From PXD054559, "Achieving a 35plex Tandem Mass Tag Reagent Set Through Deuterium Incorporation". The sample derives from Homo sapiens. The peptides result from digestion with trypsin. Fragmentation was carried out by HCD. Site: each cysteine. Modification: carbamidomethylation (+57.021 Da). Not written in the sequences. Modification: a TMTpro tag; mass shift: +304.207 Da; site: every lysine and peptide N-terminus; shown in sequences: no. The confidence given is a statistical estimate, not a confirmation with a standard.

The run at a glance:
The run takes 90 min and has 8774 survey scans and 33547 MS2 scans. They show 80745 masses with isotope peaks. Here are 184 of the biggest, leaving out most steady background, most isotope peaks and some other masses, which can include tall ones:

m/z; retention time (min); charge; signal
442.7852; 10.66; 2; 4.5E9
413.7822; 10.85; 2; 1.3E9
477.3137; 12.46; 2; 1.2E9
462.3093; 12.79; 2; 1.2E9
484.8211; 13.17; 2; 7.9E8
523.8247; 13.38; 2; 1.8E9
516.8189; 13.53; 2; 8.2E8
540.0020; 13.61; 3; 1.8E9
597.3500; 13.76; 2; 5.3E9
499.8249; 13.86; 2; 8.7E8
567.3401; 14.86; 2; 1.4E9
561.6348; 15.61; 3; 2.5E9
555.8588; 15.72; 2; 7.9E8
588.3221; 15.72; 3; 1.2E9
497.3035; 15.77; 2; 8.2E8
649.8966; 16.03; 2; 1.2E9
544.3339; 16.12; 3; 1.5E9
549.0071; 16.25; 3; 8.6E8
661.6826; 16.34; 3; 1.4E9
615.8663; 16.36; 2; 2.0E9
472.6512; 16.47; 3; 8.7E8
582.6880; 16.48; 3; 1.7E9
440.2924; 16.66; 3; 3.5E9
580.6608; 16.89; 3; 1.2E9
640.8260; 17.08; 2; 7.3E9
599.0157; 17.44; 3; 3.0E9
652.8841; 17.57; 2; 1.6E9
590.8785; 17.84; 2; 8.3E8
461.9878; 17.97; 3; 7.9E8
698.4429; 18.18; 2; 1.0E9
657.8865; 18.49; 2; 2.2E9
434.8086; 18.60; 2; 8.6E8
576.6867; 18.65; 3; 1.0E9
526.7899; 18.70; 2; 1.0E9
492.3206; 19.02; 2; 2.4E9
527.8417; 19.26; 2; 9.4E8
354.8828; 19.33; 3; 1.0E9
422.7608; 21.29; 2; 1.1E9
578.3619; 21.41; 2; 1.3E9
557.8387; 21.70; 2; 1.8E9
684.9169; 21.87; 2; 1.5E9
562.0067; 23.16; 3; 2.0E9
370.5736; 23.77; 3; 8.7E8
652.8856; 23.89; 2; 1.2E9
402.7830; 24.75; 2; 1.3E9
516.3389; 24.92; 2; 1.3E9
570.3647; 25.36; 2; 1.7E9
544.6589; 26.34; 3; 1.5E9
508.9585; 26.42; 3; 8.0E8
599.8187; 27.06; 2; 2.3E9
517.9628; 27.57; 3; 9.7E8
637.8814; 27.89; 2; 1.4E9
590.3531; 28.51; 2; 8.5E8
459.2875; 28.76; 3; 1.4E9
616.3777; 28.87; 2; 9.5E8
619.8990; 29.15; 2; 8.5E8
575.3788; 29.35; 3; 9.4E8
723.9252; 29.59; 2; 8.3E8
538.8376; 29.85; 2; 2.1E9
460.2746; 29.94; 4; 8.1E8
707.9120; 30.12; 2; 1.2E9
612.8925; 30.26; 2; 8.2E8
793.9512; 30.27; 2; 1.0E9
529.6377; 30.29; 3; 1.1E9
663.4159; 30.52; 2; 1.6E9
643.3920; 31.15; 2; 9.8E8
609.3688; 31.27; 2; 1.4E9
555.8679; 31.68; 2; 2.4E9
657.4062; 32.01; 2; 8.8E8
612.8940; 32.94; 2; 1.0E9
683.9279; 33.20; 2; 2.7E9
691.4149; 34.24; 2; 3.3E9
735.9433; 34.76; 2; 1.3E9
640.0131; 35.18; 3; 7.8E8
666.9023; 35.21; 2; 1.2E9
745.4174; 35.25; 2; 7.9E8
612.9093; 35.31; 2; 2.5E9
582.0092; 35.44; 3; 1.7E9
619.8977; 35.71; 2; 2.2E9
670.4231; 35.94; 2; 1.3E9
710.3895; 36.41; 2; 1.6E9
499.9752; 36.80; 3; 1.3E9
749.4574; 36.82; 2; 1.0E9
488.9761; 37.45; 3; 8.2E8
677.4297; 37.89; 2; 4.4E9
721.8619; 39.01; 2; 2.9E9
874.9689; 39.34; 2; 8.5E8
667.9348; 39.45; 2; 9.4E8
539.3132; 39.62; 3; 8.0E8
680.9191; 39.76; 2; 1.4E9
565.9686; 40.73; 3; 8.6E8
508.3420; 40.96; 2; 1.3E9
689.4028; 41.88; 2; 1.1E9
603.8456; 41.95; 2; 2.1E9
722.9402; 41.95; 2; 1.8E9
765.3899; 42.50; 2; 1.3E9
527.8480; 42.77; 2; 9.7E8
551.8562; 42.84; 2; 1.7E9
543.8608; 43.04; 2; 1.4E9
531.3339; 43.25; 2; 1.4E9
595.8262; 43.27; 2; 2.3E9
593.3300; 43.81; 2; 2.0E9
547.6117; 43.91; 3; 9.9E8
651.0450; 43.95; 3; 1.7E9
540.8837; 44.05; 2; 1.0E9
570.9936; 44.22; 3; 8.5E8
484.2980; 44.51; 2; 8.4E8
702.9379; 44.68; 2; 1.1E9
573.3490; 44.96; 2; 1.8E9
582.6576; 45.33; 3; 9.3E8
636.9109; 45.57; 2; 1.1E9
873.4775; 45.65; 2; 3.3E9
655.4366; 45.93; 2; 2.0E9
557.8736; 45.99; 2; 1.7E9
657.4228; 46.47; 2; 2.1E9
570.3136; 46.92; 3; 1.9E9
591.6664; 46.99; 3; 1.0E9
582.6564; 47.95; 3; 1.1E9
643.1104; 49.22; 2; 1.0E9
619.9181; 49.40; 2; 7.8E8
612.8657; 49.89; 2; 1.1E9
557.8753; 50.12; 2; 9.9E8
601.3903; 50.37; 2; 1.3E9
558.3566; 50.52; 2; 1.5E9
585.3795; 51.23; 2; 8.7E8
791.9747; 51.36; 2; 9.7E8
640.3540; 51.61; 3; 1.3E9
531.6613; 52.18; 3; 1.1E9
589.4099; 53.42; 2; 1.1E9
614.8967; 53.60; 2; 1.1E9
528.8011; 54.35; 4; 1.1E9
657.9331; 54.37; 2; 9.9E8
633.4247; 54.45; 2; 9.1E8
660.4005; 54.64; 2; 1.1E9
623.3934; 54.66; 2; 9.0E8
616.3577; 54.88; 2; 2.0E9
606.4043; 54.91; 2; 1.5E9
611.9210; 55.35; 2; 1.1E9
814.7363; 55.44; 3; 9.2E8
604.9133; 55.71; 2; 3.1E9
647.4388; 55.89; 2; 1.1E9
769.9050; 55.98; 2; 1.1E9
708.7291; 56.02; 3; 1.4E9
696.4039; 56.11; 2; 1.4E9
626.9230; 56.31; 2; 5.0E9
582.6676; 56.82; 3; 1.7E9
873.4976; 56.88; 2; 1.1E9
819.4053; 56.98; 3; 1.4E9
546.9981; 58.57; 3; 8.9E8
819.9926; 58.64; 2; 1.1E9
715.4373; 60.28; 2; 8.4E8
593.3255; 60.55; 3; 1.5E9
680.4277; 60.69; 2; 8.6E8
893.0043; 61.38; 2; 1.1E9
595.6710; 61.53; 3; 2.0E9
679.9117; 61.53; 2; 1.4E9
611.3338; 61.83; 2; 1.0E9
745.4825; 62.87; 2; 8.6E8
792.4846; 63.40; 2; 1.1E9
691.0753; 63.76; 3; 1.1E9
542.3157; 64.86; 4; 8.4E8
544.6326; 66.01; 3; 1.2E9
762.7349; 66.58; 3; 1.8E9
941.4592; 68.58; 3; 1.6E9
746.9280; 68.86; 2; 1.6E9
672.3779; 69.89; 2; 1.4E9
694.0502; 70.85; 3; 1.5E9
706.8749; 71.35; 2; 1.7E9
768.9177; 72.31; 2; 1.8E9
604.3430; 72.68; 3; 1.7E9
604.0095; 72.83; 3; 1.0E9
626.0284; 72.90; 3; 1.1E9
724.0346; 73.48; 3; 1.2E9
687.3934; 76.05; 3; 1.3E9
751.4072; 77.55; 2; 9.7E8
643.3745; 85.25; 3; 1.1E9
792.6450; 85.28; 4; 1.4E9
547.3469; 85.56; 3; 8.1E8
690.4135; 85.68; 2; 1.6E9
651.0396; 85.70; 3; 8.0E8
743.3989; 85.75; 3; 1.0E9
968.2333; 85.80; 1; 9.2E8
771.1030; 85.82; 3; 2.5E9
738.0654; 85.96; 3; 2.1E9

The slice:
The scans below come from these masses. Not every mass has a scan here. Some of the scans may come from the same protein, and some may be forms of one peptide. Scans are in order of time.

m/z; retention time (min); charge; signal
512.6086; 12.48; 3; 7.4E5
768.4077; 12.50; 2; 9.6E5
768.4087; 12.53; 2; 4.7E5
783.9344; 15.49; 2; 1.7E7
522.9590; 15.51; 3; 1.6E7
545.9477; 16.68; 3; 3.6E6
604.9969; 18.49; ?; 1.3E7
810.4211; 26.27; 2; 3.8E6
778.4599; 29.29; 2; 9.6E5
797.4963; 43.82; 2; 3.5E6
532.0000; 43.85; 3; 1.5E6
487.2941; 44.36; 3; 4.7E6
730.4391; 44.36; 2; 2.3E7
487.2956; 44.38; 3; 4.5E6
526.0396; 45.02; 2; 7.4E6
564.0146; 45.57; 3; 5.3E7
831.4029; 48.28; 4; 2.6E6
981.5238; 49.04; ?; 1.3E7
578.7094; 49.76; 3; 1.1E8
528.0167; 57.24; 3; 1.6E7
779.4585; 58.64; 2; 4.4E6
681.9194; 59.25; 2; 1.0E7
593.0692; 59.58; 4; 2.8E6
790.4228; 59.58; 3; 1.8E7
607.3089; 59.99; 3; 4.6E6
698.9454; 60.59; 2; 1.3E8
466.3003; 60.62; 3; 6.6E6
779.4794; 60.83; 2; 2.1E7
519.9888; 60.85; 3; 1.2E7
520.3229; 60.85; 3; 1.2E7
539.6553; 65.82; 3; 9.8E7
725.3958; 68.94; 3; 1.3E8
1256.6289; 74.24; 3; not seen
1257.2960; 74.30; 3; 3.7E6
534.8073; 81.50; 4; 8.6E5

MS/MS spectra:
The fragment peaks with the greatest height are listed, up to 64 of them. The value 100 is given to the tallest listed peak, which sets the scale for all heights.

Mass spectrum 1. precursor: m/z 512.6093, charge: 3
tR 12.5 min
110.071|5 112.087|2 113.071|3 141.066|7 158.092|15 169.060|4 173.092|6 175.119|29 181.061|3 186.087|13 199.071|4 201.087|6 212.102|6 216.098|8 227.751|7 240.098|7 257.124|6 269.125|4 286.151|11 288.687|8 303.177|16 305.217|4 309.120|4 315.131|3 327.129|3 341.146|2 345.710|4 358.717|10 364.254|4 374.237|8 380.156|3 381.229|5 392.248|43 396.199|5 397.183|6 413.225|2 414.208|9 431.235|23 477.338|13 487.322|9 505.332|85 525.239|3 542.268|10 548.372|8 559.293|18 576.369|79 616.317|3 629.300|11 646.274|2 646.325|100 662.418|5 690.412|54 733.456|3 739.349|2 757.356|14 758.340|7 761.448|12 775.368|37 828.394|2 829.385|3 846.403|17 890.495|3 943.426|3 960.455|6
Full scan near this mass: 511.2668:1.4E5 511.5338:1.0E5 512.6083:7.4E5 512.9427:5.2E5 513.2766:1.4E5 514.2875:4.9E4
Labelled peaks:
imm(R-NH3) 112.087
y1-NH3 158.092
internal-AE-CO 173.092
y1 175.119
internal-AN 186.087
internal-AE 201.087
internal-SQ 216.098
internal-QQ 257.124
y2-NH3 286.151
y2 303.177
cleaved tag 305.217
internal-NAE 315.131
a1 364.254
b1 392.248
y3-H2O 413.225
y3-NH3 414.208
y3 431.235
a2 477.338
b2-H2O 487.322
b2 505.332
y4-NH3 542.268
a3 548.372
y4 559.293
b3 576.369
y5-NH3 629.300
y5 646.325
a4 662.418
b4 690.412
a5 733.456
y6-H2O 757.356
y6-NH3 758.340
b5 761.448
y6 775.368
y7-H2O 828.394
y7-NH3 829.385
y7 846.403
b6 890.495
y8-NH3 943.426
y8 960.455
Candidate sequences:
1. SLANAESQQQR 0.99
Protein: GPN-loop GTPase 1 (GPN1, Q9HCN4)

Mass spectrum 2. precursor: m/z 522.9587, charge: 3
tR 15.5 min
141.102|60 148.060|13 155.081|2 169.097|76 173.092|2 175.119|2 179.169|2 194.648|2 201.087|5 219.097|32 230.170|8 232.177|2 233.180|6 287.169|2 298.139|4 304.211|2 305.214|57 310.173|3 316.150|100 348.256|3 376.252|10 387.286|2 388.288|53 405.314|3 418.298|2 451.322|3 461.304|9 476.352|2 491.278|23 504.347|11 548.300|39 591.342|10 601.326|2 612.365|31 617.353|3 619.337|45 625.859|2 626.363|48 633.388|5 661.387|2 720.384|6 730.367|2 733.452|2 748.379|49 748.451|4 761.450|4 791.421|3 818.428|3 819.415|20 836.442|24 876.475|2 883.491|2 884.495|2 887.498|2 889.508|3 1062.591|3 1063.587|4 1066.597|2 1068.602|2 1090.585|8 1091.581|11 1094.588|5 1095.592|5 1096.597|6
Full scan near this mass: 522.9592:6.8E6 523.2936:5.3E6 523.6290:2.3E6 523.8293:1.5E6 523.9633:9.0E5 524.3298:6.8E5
Labelled peaks:
internal-PA-CO 141.102
y1 148.060
internal-PA 169.097
y2-H2O 201.087
y2 219.097
y3-H2O 298.139
cleaved tag 305.214
y3 316.150
a1 348.256
b1 376.252
internal-AK-CO 476.352
b2 491.278
internal-AK 504.347
b3 548.300
a4 591.342
b4-H2O 601.326
b7-H2O²⁺ 617.353
b4 619.337
b7²⁺ 626.363
internal-EAK 633.388
a5 720.384
b5-H2O 730.367
b5 748.379
y4 748.451
a6 791.421
b6 819.415
Candidate sequences:
1. ADGAEAKPAE 0.99
Protein: Myosin-9 (MYH9, P35579)

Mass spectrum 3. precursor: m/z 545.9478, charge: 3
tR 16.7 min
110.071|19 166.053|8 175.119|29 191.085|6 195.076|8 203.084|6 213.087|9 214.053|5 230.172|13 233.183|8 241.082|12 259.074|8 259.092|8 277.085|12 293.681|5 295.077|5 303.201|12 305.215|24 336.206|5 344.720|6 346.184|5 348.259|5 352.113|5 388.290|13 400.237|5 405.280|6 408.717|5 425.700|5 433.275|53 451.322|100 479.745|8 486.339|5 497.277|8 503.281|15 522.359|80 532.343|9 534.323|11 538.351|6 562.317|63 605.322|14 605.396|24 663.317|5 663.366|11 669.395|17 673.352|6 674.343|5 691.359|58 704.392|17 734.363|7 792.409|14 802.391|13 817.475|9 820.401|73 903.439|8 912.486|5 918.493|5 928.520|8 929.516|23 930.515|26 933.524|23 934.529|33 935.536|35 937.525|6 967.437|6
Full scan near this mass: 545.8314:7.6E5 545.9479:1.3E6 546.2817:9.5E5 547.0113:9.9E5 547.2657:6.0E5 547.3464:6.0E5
Labelled peaks:
internal-EE-H2O 241.082
internal-EM(+15.99)-H2O 259.074
internal-EE 259.092
internal-EM(+15.99) 277.085
internal-M(+15.99)M(+15.99) 295.077
cleaved tag 305.215
a1 405.280
y4²⁺ 408.717
b1 433.275
y1 451.322
y2 522.359
a2 534.323
b2 562.317
y3-CH4SO 605.396
a3 663.366
y3 669.395
b3-H2O 673.352
b3 691.359
a4 792.409
b4-H2O 802.391
b4 820.401
b5-CH4SO 903.439
b5 967.437
Candidate sequences:
1. QEEEM(+15.99)M(+15.99)AK 0.99
Protein: Myosin-9 (MYH9, P35579)

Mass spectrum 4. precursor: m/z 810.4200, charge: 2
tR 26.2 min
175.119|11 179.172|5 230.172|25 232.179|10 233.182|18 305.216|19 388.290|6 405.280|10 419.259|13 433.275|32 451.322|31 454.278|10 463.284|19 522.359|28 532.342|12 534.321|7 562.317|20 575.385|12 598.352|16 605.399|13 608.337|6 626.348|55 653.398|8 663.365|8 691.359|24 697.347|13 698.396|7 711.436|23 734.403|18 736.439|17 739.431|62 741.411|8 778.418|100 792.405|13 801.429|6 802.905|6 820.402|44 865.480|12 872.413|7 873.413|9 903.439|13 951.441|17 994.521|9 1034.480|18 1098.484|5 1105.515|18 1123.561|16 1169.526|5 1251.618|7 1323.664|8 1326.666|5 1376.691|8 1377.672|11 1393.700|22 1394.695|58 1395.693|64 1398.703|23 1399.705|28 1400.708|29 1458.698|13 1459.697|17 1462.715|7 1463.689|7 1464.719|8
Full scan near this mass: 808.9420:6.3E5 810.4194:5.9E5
Relative to scan 3, this peptide measures about 16.00 Da lighter. The peaks in common include scan 3's b1, b2, b3, b4, y1 and y2. Moved by the same mass: that scan's b5 to 951.441.
Labelled peaks:
cleaved tag 305.216
a1 405.280
b1 433.275
y1 451.322
y2 522.359
a2 534.321
b2 562.317
y3-CH4SO 605.399
a3 663.365
b3 691.359
y4-CH4SO 736.439
precursor-CH4SO²⁺ 778.418
a4 792.405
b4 820.402
y5-CH4SO 865.480
b5 951.441
y6-CH4SO 994.521
b6-CH4SO 1034.480
b6 1098.484
b7-CH4SO 1105.515
y7-CH4SO 1123.561
b7 1169.526
Candidate sequences:
1. QEEEMM(+15.99)AK 0.50
2. QEEEM(+15.99)MAK 0.45
Protein: Myosin-9 (MYH9, P35579)

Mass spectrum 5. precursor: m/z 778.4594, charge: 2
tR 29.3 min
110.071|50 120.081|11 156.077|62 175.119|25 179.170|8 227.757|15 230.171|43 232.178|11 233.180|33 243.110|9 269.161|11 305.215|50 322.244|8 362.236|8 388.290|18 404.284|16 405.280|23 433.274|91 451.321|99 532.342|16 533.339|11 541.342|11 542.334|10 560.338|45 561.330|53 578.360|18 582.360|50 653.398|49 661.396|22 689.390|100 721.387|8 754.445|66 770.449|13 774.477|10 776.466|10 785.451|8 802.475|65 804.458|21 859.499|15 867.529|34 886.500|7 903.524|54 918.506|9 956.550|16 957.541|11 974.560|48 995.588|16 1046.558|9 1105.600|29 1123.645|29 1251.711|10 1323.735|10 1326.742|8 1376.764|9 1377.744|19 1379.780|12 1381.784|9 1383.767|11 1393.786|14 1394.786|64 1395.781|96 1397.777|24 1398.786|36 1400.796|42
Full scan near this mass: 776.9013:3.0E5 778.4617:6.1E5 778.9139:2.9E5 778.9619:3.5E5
Labelled peaks:
cleaved tag 305.215
a1 405.280
b1 433.274
y1 451.321
a2 533.339
b2 561.330
y2 582.360
y3 653.398
a3 661.396
b3 689.390
y4 754.445
a4 774.477
b4-NH3 785.451
b4 802.475
y5 867.529
b5-NH3 886.500
b5 903.524
b6-H2O 956.550
b6-NH3 957.541
b6 974.560
y6 995.588
b7 1105.600
y7 1123.645
Candidate sequences:
1. QQQLTAMK 0.99
Protein: Myosin-9 (MYH9, P35579) (or a close relative)

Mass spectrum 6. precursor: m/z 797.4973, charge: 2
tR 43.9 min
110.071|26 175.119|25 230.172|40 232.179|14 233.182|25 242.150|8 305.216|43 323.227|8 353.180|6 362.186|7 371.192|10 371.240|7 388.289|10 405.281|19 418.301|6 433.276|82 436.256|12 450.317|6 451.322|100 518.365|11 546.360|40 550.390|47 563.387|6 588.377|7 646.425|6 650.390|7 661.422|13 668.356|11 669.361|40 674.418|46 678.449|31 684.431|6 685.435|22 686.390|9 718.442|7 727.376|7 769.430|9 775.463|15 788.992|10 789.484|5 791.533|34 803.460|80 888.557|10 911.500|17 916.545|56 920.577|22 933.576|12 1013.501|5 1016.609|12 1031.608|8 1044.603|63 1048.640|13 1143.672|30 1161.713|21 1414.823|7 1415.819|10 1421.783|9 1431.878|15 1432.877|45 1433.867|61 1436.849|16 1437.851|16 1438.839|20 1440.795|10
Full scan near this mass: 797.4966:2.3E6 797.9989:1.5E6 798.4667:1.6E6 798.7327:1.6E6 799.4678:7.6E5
Labelled peaks:
internal-LQ 242.150
cleaved tag 305.216
internal-LQE-H2O 353.180
internal-LQE 371.192
a1 405.281
b1 433.276
y1 451.322
a2 518.365
b2 546.360
y2 550.390
a3 646.425
y3-NH3 661.422
b3 674.418
y3 678.449
a4 775.463
y4 791.533
b4 803.460
b5 916.545
y5 920.577
a6 1016.609
y6-NH3 1031.608
b6 1044.603
y6 1048.640
b7 1143.672
y7 1161.713
Candidate sequences:
1. QLQELQVK 0.99
Protein: Myosin-9 (MYH9, P35579)

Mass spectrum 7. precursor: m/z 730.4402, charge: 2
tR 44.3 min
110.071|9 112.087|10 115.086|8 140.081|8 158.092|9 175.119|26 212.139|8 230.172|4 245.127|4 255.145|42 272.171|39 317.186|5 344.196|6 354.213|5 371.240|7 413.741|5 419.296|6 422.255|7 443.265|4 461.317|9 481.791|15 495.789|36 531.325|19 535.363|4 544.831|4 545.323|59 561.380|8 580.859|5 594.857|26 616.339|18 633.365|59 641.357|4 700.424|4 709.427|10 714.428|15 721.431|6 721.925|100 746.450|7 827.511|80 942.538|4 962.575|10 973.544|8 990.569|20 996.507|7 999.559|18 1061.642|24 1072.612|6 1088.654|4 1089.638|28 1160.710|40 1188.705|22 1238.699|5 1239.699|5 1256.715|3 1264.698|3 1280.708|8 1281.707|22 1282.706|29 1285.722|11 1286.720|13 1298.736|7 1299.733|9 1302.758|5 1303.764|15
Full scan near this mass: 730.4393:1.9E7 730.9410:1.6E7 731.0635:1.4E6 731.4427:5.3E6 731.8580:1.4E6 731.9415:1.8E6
Labelled peaks:
imm(R-NH3) 112.087
y1-NH3 158.092
y1 175.119
internal-PF 245.127
y2-NH3 255.145
y2 272.171
internal-PFV 344.196
y3-NH3 354.213
y3 371.240
b5-NH3²⁺ 413.741
b5²⁺ 422.255
internal-PFVV 443.265
b1 461.317
b6²⁺ 495.789
b7²⁺ 545.323
b8²⁺ 594.857
b3-NH3 616.339
b3 633.365
y6 714.428
precursor-H2O²⁺ 721.431
precursor-NH3²⁺ 721.925
b4 746.450
y7 827.511
y8 942.538
a6 962.575
b6-NH3 973.544
b6 990.569
y9 999.559
a7 1061.642
b7-NH3 1072.612
b7 1089.638
a8 1160.710
b8 1188.705
Candidate sequences:
1. RGDLPFVVPR 0.99
Protein: Myosin-9 (MYH9, P35579)

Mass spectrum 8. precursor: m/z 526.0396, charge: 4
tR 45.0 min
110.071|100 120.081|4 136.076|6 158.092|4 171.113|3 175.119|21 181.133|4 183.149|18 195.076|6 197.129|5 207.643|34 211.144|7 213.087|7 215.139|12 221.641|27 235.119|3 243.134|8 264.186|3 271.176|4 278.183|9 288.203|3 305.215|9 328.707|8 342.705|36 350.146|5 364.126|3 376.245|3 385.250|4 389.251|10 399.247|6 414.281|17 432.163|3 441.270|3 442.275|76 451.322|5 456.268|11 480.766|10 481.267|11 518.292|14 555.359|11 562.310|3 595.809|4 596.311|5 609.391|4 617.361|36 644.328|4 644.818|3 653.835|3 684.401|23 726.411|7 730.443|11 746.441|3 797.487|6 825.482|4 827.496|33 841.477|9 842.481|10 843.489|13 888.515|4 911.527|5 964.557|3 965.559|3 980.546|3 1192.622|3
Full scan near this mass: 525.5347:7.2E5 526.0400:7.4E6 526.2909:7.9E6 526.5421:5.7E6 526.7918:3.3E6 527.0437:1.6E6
Labelled peaks:
imm(H) 110.071
y1-NH3 158.092
y1 175.119
internal-PI-CO 183.149
internal-PD(-18.01) 195.076
internal-TL-H2O 197.129
internal-PI 211.144
internal-TL 215.139
b1²⁺ 221.641
internal-HP 235.119
internal-LE 243.134
y2-NH3 271.176
b2²⁺ 278.183
y2 288.203
cleaved tag 305.215
b3²⁺ 342.705
y3 389.251
b4²⁺ 399.247
a1 414.281
b1 442.275
b5²⁺ 456.268
y4 518.292
b2 555.359
y10²⁺ 595.809
y10²⁺ isotope 596.311
b3 684.401
b4 797.487
b5 911.527
Candidate sequences:
1. HLEINPD(-18.01)HPIMETLR 0.20
2. HLEINPDHPIME(-18.01)TLR 0.20
3. another sequence or form 0.60
Protein: Putative heat shock protein HSP 90-beta-3 (HSP90AB3P, Q58FF7), if the peptide is right

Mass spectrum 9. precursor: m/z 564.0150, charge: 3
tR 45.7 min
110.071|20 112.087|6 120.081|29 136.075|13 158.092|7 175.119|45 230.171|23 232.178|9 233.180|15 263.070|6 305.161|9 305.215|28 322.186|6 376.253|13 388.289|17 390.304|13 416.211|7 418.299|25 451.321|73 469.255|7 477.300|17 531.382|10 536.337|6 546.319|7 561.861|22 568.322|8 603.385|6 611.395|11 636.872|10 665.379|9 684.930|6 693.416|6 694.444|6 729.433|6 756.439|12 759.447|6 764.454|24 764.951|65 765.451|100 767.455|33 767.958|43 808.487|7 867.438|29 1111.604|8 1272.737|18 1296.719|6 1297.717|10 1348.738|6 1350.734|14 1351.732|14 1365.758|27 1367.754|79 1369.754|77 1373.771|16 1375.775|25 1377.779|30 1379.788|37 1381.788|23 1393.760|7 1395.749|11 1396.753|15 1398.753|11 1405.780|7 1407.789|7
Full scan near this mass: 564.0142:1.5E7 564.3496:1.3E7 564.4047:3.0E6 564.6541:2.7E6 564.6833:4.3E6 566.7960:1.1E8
Labelled peaks:
imm(R-NH3) 112.087
imm(F) 120.081
y1-NH3 158.092
y1 175.119
y2-NH3 305.161
cleaved tag 305.215
y2 322.186
a1 390.304
b1 418.299
y3 469.255
b5²⁺ 561.861
y4 568.322
b3 603.385
b6²⁺ 611.395
y8²⁺ 636.872
b7²⁺ 684.930
y8 1272.737
Candidate sequences:
1. IGQSKVFFR 0.99
Protein: Myosin-9 (MYH9, P35579)

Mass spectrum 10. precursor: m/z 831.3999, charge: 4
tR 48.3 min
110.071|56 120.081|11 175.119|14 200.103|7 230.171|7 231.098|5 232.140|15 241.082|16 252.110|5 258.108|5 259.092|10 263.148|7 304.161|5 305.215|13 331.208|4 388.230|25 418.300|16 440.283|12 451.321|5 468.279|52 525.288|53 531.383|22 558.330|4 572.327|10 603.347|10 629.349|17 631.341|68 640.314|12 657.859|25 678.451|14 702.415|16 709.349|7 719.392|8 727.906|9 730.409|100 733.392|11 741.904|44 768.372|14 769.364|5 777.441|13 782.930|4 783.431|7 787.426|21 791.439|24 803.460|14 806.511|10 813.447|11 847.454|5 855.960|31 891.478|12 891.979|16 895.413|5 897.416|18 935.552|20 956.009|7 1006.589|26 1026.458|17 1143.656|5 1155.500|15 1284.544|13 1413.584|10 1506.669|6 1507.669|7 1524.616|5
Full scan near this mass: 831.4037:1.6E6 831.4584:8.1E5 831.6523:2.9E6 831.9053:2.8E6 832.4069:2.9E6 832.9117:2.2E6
Labelled peaks:
imm(H) 110.071
imm(F) 120.081
y1 175.119
internal-AQ 200.103
internal-EE-CO 231.098
y2 232.140
internal-EE-H2O 241.082
internal-HN 252.110
internal-QE 258.108
internal-EE 259.092
y5²⁺ 263.148
cleaved tag 305.215
y3 331.208
y4 388.230
b1 418.300
y5 525.288
b2 531.383
b7²⁺ 572.327
b8²⁺ 629.349
y6 640.314
b9²⁺ 657.859
b3 678.451
b11-NH3²⁺ 733.392
b11²⁺ 741.904
y7 768.372
b12-NH3²⁺ 782.930
b12-NH3²⁺ isotope 783.431
b12²⁺ 791.439
b4 806.511
b13-NH3²⁺ 847.454
b13²⁺ 855.960
b14²⁺ 891.478
b14²⁺ isotope 891.979
y8 897.416
b5 935.552
b6 1006.589
y9 1026.458
b7 1143.656
y10 1155.500
y11 1284.544
y12 1413.584
y13-NH3 1524.616
Candidate sequences:
1. LLFQEAHNGPAVEAQEEEEEQDHGVGR 0.99
Protein: Serine/threonine-protein kinase TAO1 (TAOK1, Q7L7X3)

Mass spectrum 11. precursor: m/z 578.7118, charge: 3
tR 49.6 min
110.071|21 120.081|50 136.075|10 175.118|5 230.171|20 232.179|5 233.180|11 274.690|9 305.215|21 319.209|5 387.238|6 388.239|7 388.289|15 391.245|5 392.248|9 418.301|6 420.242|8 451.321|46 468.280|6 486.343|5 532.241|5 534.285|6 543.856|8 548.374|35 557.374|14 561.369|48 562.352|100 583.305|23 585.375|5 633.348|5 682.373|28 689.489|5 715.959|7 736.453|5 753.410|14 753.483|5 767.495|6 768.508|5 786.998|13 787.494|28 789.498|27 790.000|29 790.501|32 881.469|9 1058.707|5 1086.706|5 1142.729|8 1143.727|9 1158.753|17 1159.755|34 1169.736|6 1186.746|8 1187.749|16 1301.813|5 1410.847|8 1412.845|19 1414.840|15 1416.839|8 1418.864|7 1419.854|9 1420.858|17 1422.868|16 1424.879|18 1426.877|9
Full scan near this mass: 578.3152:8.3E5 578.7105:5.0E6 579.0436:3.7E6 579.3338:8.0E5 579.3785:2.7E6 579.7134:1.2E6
Labelled peaks:
y2²⁺ 274.690
cleaved tag 305.215
b1 418.301
y1 451.321
y2 548.374
b2-NH3 557.374
y4 736.453
a8 1158.753
b8 1186.746
Candidate sequences:
1. LRPLTLSTPK 0.50
2. LRRELITPK 0.10
3. another sequence or form 0.40

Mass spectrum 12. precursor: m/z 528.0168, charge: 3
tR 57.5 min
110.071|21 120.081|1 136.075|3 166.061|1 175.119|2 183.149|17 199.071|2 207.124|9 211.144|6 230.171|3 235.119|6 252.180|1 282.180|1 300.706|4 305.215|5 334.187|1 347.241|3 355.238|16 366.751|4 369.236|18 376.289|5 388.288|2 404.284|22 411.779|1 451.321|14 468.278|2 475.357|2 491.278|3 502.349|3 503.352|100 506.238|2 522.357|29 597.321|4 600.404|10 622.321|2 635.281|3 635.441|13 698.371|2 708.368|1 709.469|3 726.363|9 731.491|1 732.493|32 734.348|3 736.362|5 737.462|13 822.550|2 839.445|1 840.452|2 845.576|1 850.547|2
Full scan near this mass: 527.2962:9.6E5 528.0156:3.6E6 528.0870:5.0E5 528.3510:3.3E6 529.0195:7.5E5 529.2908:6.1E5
Labelled peaks:
imm(H) 110.071
internal-LP-CO 183.149
internal-PH-CO 207.124
internal-LP 211.144
internal-PH 235.119
internal-PLA 282.180
cleaved tag 305.215
internal-VPH 334.187
y4²⁺ 366.751
b4²⁺ 369.236
a1 376.289
b1 404.284
y1 451.321
a2 475.357
b2 503.352
y2 522.357
b3 600.404
y3 635.441
a4 709.469
y4 732.493
b4 737.462
a5 822.550
y5 845.576
b5 850.547
Candidate sequences:
1. VVPHLPLAK 0.99
Protein: Zinc finger ZZ-type and EF-hand domain-containing protein 1 (ZZEF1, O43149)

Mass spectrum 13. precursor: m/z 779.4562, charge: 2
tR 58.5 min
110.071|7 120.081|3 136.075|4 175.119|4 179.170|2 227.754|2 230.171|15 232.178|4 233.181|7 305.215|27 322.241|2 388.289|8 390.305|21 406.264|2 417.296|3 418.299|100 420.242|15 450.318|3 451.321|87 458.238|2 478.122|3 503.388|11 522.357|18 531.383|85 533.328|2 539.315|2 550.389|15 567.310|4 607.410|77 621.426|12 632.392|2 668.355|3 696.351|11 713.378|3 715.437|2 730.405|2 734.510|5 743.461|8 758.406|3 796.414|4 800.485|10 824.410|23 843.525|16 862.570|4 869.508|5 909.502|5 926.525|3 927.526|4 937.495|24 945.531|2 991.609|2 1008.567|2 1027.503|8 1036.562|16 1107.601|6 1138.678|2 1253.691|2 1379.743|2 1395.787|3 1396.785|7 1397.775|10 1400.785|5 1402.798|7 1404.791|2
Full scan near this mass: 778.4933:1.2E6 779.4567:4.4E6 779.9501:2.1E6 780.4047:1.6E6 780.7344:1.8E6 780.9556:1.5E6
Labelled peaks:
imm(F) 120.081
cleaved tag 305.215
b1 420.242
y1 451.321
y2 522.357
a2 539.315
b2 567.310
y3 621.426
a3 668.355
b3 696.351
y4 734.510
a4 796.414
b4 824.410
y5 862.570
a5 909.502
b5 937.495
y6 991.609
a6 1008.567
b6 1036.562
b7 1107.601
y7 1138.678
Candidate sequences:
1. DFEQLVAK 0.90
Protein: TBC1 domain family member 8B (TBC1D8B, Q0IIM8)

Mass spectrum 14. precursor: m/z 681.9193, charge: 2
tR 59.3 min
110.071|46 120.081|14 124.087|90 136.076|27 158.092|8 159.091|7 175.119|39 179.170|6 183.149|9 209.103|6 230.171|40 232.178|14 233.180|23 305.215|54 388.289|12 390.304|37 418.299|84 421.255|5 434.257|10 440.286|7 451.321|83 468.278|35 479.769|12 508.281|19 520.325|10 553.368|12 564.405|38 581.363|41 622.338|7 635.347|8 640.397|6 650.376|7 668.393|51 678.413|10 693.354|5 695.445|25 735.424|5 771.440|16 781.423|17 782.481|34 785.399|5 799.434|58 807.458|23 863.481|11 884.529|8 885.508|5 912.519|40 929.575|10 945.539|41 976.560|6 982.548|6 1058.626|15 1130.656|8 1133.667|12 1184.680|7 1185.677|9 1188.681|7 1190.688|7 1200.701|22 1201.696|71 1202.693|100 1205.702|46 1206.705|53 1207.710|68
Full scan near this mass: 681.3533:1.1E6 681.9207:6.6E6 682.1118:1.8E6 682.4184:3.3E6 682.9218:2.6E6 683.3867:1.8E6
Labelled peaks: nothing assigned
Candidate sequences: not identified

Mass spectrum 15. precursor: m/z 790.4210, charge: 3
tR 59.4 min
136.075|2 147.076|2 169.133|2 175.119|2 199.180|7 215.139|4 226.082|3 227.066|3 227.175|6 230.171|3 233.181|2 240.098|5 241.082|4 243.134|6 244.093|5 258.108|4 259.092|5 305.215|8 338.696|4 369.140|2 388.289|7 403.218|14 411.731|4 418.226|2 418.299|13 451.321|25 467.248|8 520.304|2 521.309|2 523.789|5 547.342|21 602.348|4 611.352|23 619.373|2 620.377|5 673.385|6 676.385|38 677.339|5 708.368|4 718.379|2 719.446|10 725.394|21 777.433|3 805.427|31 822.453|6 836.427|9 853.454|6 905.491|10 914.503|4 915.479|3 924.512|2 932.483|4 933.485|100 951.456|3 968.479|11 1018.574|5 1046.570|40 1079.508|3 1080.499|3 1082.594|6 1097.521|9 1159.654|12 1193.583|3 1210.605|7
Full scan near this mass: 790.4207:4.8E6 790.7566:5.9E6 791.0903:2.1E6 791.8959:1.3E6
Labelled peaks:
internal-II-CO 199.180
internal-LE-CO 215.139
internal-II 227.175
internal-EQ-H2O 240.098
internal-EE-H2O 241.082
internal-LE 243.134
internal-DQ 244.093
internal-EQ 258.108
internal-EE 259.092
cleaved tag 305.215
b1 418.299
y1 451.321
b2 547.342
y2 611.352
b3 676.385
y3-NH3 708.368
y3 725.394
a4 777.433
b4 805.427
y4-NH3 836.427
y4 853.454
a5 905.491
b5-H2O 915.479
b5 933.485
y5-NH3 951.456
y5 968.479
a6 1018.574
b6 1046.570
y6-H2O 1079.508
y6-NH3 1080.499
y6 1097.521
b7 1159.654
y7-NH3 1193.583
y7 1210.605
Candidate sequences:
1. LEEEQIILEDQNCK 0.99
Protein: Myosin-9 (MYH9, P35579)

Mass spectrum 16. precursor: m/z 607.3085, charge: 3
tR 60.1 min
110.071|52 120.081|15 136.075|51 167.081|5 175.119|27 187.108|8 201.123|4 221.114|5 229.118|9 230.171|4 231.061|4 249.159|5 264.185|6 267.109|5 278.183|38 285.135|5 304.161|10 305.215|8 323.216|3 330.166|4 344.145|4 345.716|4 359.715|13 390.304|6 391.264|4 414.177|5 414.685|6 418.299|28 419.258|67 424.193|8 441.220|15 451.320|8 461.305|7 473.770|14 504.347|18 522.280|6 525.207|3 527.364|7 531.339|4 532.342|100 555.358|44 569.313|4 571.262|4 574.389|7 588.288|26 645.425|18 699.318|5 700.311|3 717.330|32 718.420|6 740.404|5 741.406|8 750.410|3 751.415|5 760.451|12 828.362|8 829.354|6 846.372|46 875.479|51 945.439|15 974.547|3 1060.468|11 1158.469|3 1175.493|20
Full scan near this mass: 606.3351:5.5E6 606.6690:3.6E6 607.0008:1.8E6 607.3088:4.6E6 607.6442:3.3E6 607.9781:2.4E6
Labelled peaks:
imm(H) 110.071
imm(F) 120.081
y1 175.119
internal-LD-CO 201.123
y3²⁺ 221.114
internal-LD 229.118
internal-DD 231.061
internal-HE 267.109
internal-FH 285.135
y2 304.161
cleaved tag 305.215
internal-LDD 344.145
a1 391.264
internal-EFH 414.177
y6-H2O²⁺ 414.685
b1 419.258
y3-NH3 424.193
y3 441.220
a2 504.347
b2 532.342
y4-NH3 571.262
y4 588.288
b3 645.425
y5-H2O 699.318
y5-NH3 700.311
y5 717.330
b4 760.451
y6-H2O 828.362
y6-NH3 829.354
y6 846.372
b5 875.479
y7 945.439
b6 974.547
y8 1060.468
y9-NH3 1158.469
y9 1175.493
Candidate sequences:
1. NLLDDVEEFHER 0.99
Protein: Lysine-specific demethylase 5A (KDM5A, P29375)

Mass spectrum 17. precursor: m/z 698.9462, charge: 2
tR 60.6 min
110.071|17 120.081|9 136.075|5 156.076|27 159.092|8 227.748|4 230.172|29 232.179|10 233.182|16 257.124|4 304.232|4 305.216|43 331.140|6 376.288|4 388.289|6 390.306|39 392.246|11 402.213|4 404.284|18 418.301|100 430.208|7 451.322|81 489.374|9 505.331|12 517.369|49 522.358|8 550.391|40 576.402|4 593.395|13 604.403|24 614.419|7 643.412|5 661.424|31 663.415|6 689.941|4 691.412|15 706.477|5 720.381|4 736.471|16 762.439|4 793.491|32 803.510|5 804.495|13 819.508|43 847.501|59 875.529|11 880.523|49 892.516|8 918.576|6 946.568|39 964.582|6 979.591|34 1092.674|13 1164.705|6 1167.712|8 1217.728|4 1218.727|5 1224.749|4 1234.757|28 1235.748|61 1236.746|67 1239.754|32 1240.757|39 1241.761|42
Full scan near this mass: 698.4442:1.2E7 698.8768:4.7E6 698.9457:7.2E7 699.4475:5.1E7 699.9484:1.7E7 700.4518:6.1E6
Labelled peaks:
imm(W) 159.092
cleaved tag 305.216
internal-SGW 331.140
a1 390.306
b1 418.301
internal-VSGW 430.208
y1 451.322
a2 489.374
b2 517.369
y2 550.391
a3 576.402
b3 604.403
b4-H2O 643.412
b4 661.424
precursor-H2O²⁺ 689.941
y3 736.471
y4 793.491
a5 819.508
b5 847.501
y5 880.523
a6 918.576
b6 946.568
y6 979.591
Candidate sequences:
1. LVSGWVK 0.90

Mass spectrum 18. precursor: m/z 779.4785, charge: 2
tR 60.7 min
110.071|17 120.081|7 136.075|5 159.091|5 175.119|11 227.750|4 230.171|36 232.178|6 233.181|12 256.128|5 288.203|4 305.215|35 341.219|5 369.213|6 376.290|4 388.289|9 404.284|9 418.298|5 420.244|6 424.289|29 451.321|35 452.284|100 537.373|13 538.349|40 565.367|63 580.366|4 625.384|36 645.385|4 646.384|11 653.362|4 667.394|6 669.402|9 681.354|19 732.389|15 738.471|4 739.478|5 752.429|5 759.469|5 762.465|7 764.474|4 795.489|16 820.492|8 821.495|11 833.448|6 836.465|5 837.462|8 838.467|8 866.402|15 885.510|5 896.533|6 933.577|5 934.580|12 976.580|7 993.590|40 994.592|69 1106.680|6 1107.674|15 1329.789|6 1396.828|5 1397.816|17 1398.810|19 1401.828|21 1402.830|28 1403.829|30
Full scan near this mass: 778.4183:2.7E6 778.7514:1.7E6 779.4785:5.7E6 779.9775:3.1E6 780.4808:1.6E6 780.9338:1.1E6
Labelled peaks:
imm(F) 120.081
internal-PTG 256.128
cleaved tag 305.215
internal-LPTG 369.213
a1 424.289
y1 451.321
b1 452.284
a2 537.373
y2 538.349
b2 565.367
y3 625.384
y4 738.471
y5 795.489
b5 820.492
y6 896.533
b6 933.577
y7 993.590
y8 1106.680
Candidate sequences:
1. FLPTGISSK 0.99
Protein: Zinc finger ZZ-type and EF-hand domain-containing protein 1 (ZZEF1, O43149)

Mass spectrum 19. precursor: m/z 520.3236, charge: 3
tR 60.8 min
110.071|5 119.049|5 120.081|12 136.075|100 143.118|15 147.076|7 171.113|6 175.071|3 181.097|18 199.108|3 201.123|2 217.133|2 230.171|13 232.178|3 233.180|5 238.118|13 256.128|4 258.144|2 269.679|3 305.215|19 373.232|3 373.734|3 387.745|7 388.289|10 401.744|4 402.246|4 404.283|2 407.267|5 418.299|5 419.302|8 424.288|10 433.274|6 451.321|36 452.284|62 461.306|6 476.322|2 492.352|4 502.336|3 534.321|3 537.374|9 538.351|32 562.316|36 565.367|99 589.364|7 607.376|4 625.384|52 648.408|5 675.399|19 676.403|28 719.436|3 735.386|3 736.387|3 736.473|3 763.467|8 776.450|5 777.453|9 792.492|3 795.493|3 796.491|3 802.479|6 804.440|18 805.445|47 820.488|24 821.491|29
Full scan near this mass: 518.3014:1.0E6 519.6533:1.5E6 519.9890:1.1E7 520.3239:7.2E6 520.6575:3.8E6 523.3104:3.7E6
Labelled peaks:
imm(F) 120.081
internal-GI-CO 143.118
internal-SS-CO 147.076
internal-GI 171.113
internal-SS 175.071
internal-PT-H2O 181.097
internal-PT 199.108
internal-IS 201.123
internal-PTG-H2O 238.118
internal-PTG 256.128
internal-GIS 258.144
y2²⁺ 269.679
cleaved tag 305.215
a1 424.288
y1 451.321
b1 452.284
a2 537.374
y2 538.351
b2 565.367
y3-H2O 607.376
y3 625.384
b4 763.467
a5 792.492
y5 795.493
y5 isotope 796.491
b5-H2O 802.479
b5 820.488
b5 isotope 821.491
Candidate sequences:
1. FLPTGISSK as its M+1 isotope 0.99
Protein: Zinc finger ZZ-type and EF-hand domain-containing protein 1 (ZZEF1, O43149)

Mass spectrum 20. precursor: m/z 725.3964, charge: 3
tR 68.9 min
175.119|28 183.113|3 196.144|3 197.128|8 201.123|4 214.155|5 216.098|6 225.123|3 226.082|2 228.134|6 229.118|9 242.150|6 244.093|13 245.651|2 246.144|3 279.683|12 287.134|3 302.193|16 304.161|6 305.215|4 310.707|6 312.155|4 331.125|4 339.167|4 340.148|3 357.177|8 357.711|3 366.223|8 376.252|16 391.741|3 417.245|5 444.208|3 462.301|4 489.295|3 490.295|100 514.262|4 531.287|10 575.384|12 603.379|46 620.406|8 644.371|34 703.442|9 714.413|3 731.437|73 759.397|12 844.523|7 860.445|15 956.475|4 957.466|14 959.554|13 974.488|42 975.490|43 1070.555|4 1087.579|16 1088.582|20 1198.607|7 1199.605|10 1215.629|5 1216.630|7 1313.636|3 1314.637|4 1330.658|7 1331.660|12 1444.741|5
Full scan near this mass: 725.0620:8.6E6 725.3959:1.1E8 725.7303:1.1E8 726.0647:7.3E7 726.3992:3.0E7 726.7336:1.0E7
Labelled peaks:
y1 175.119
internal-ID-CO 201.123
internal-LQ-CO 214.155
internal-NT 216.098
internal-NL 228.134
internal-ID 229.118
internal-LQ 242.150
internal-DQ 244.093
y2-NH3 287.134
y2 304.161
cleaved tag 305.215
internal-NTD 331.125
internal-QID 357.177
b1 376.252
y3 417.245
internal-INTD 444.208
a2 462.301
b2 490.295
y4-NH3 514.262
y4 531.287
a3 575.384
b3 603.379
y5 644.371
a4 703.442
b4-NH3 714.413
b4 731.437
y6 759.397
b5 844.523
y7 860.445
y8-H2O 956.475
y8-NH3 957.466
b6 959.554
y8 974.488
y8 isotope 975.490
y9-NH3 1070.555
y9 1087.579
y9 isotope 1088.582
y10-NH3 1198.607
y10-NH3 isotope 1199.605
y10 1215.629
y10 isotope 1216.630
y11-NH3 1313.636
y11-NH3 isotope 1314.637
y11 1330.658
Candidate sequences:
1. ANLQIDQINTDLNLER 0.99
Protein: Myosin-9 (MYH9, P35579)

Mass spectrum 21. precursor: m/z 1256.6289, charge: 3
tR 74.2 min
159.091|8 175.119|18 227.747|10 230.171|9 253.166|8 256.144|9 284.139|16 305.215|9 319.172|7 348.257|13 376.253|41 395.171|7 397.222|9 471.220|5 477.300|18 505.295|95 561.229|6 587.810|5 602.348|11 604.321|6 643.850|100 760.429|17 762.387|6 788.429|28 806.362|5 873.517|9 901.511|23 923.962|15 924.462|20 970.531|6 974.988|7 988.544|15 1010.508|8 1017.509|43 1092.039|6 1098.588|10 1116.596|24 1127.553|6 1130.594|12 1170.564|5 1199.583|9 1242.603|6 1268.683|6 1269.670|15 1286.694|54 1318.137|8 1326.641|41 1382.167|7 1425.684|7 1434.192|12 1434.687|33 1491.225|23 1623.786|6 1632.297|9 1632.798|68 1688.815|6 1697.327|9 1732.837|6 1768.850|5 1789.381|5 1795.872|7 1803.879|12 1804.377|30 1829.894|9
Labelled peaks:
imm(W) 159.091
y1 175.119
internal-PW-CO 256.144
internal-PW 284.139
cleaved tag 305.215
y3 319.172
a1 348.257
b1 376.253
internal-PWL 397.222
internal-PASGSA 471.220
a2 477.300
b2 505.295
internal-PGAYGD 561.229
b3 602.348
y5 604.321
y12²⁺ 643.850
a4 760.429
y7 762.387
b4 788.429
a5 873.517
b5 901.511
y18²⁺ 923.962
y18²⁺ isotope 924.462
b6-H2O 970.531
b6 988.544
y10 1017.509
b7-H2O 1098.588
b7 1116.596
y23²⁺ 1170.564
y25²⁺ 1242.603
y12-H2O 1268.683
y12-NH3 1269.670
y12 1286.694
y27-NH3²⁺ 1318.137
y27²⁺ 1326.641
y28-NH3²⁺ 1382.167
y29-NH3²⁺ 1425.684
y29²⁺ 1434.192
y29²⁺ isotope 1434.687
y32-NH3²⁺ 1623.786
y32²⁺ 1632.297
b14-NH3 1732.837
b15-NH3 1803.879
y18-NH3 1829.894
Candidate sequences:
1. AEPWLSQPASGSAYATPGAYGDIRPSAASWVGSR 0.90
Protein: LEM domain-containing protein 2 (LEMD2, Q8NC56)

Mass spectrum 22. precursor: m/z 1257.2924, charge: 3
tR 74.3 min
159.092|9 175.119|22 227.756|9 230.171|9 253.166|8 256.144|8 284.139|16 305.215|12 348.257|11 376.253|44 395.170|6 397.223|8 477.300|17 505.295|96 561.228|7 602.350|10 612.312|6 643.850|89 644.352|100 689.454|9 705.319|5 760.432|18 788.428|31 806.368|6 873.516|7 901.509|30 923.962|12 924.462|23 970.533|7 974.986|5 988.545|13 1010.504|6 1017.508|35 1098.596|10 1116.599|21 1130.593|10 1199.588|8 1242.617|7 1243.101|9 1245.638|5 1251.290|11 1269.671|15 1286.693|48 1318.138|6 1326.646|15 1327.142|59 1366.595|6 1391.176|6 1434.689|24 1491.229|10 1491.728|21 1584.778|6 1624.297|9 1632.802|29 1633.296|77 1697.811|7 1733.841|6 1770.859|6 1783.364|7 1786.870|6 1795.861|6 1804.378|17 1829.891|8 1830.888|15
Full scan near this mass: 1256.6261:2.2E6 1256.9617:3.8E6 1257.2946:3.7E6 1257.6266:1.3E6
Labelled peaks:
imm(W) 159.092
y1 175.119
internal-PW-CO 256.144
internal-PW 284.139
cleaved tag 305.215
a1 348.257
b1 376.253
internal-PWL 397.223
a2 477.300
b2 505.295
internal-PGAYGD 561.228
b3 602.350
internal-PWLSQ 612.312
y12²⁺ 643.850
y12²⁺ isotope 644.352
a4 760.432
b4 788.428
a5 873.516
b5 901.509
y18²⁺ 923.962
y18²⁺ isotope 924.462
b6-H2O 970.533
b6 988.545
y10 1017.508
b7-H2O 1098.596
b7 1116.599
y25²⁺ 1242.617
y12-NH3 1269.671
y12 1286.693
y27-NH3²⁺ 1318.138
y27²⁺ 1326.646
y27²⁺ isotope 1327.142
y18-NH3 1829.891
y18-NH3 isotope 1830.888
Candidate sequences:
1. AEPWLSQPASGSAYATPGAYGDIRPSAASWVGSR as its M+2 isotope 0.80
2. AEPWLSQ(+0.98)PASGSAYATPGAYGDIRPSAASWVGSR as its M+1 isotope 0.10
Protein: LEM domain-containing protein 2 (LEMD2, Q8NC56)

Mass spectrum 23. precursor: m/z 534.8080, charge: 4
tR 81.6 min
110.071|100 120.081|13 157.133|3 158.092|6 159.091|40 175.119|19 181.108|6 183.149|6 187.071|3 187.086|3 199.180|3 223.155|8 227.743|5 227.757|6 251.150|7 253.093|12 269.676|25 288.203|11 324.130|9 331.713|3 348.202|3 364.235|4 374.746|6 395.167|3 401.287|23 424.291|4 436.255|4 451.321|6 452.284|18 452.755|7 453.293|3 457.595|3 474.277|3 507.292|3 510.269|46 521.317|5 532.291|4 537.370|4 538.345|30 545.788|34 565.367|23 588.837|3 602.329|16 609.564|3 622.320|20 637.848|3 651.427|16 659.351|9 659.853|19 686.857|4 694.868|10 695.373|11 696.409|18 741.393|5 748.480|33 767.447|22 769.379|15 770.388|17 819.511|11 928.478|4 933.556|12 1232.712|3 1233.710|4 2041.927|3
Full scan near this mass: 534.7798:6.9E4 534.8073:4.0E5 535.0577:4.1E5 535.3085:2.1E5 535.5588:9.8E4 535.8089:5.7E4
Labelled peaks:
imm(H) 110.071
imm(F) 120.081
y1-NH3 158.092
y1 175.119
internal-DA 187.071
internal-LH-CO 223.155
internal-LH 251.150
internal-HD 253.093
y4²⁺ 269.676
y2 288.203
internal-AHD 324.130
internal-PLH 348.202
internal-LHI 364.235
y6²⁺ 374.746
internal-AHDA 395.167
y3 401.287
a1 424.291
b1 452.284
b5²⁺ 452.755
b6²⁺ 510.269
y4-NH3 521.317
a2 537.370
y4 538.345
b7²⁺ 545.788
b2 565.367
b8²⁺ 602.329
y5 651.427
b9²⁺ 659.351
b10²⁺ 694.868
b10²⁺ isotope 695.373
b3 696.409
y6 748.480
b4 767.447
y7 819.511
y8 933.556
y11 1232.712
y11 isotope 1233.710
Candidate sequences:
1. FLMAHDALNAPLHILR 0.99
Protein: Zinc finger ZZ-type and EF-hand domain-containing protein 1 (ZZEF1, O43149)

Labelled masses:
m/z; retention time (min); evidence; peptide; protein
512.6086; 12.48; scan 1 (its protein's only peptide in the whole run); SLANAESQQQR; GPN1 (rests on one peptide)
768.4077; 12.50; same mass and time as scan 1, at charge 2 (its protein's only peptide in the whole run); SLANAESQQQR; GPN1 (rests on one peptide)
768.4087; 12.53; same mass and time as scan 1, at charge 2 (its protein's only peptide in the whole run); SLANAESQQQR; GPN1 (rests on one peptide)
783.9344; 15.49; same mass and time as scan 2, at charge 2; ADGAEAKPAE; MYH9
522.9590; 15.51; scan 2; ADGAEAKPAE; MYH9
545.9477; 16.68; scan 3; QEEEM(+15.99)M(+15.99)AK; MYH9
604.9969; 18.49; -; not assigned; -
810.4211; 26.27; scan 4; QEEEMM(+15.99)AK (site uncertain); MYH9
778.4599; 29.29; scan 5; QQQLTAMK; MYH9 (or a close relative)
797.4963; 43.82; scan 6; QLQELQVK; MYH9
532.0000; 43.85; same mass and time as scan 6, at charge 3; QLQELQVK; MYH9
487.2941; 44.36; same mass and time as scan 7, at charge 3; RGDLPFVVPR; MYH9
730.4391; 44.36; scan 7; RGDLPFVVPR; MYH9
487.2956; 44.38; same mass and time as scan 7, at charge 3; RGDLPFVVPR; MYH9
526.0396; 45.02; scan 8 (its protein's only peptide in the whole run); HLEINPD(-18.01)HPIMETLR (only a guess); HSP90AB3P, if the peptide is right (rests on one peptide)
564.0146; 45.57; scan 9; IGQSKVFFR; MYH9
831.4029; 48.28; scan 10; LLFQEAHNGPAVEAQEEEEEQDHGVGR; TAOK1
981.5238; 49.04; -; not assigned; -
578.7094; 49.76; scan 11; LRPLTLSTPK (uncertain); -
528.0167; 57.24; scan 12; VVPHLPLAK; ZZEF1
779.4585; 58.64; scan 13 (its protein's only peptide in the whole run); DFEQLVAK; TBC1D8B (rests on one peptide)
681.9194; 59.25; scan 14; not assigned; -
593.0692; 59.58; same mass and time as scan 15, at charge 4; LEEEQIILEDQNCK; MYH9
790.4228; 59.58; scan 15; LEEEQIILEDQNCK; MYH9
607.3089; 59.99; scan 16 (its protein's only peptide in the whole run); NLLDDVEEFHER; KDM5A (rests on one peptide)
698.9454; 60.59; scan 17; LVSGWVK; -
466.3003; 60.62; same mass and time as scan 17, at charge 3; LVSGWVK; -
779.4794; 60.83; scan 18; FLPTGISSK; ZZEF1
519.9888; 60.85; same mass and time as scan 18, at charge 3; FLPTGISSK; ZZEF1
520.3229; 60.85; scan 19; FLPTGISSK as its M+1 isotope; ZZEF1
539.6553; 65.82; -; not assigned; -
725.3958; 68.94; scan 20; ANLQIDQINTDLNLER; MYH9
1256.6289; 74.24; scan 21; AEPWLSQPASGSAYATPGAYGDIRPSAASWVGSR; LEMD2
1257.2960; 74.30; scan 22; AEPWLSQPASGSAYATPGAYGDIRPSAASWVGSR as its M+2 isotope (uncertain); LEMD2
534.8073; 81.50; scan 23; FLMAHDALNAPLHILR; ZZEF1

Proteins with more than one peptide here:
- Scans 2, 3, 4, 5, 6, 7, 9, 15 and 20: 8 peptides of Myosin-9 (MYH9, P35579). These scans cover residues 756-764, 803-810, 843-850, 976-989, 1253-1260, 1755-1770, 1923-1932 and 1951-1960 of its 1960 residues. 1 of the peptides could also come from a close relative.
- Scans 12, 18, 19 and 23: 3 peptides of Zinc finger ZZ-type and EF-hand domain-containing protein 1 (ZZEF1, O43149). These scans cover residues 1430-1438, 2467-2482 and 2818-2826 of its 2961 residues.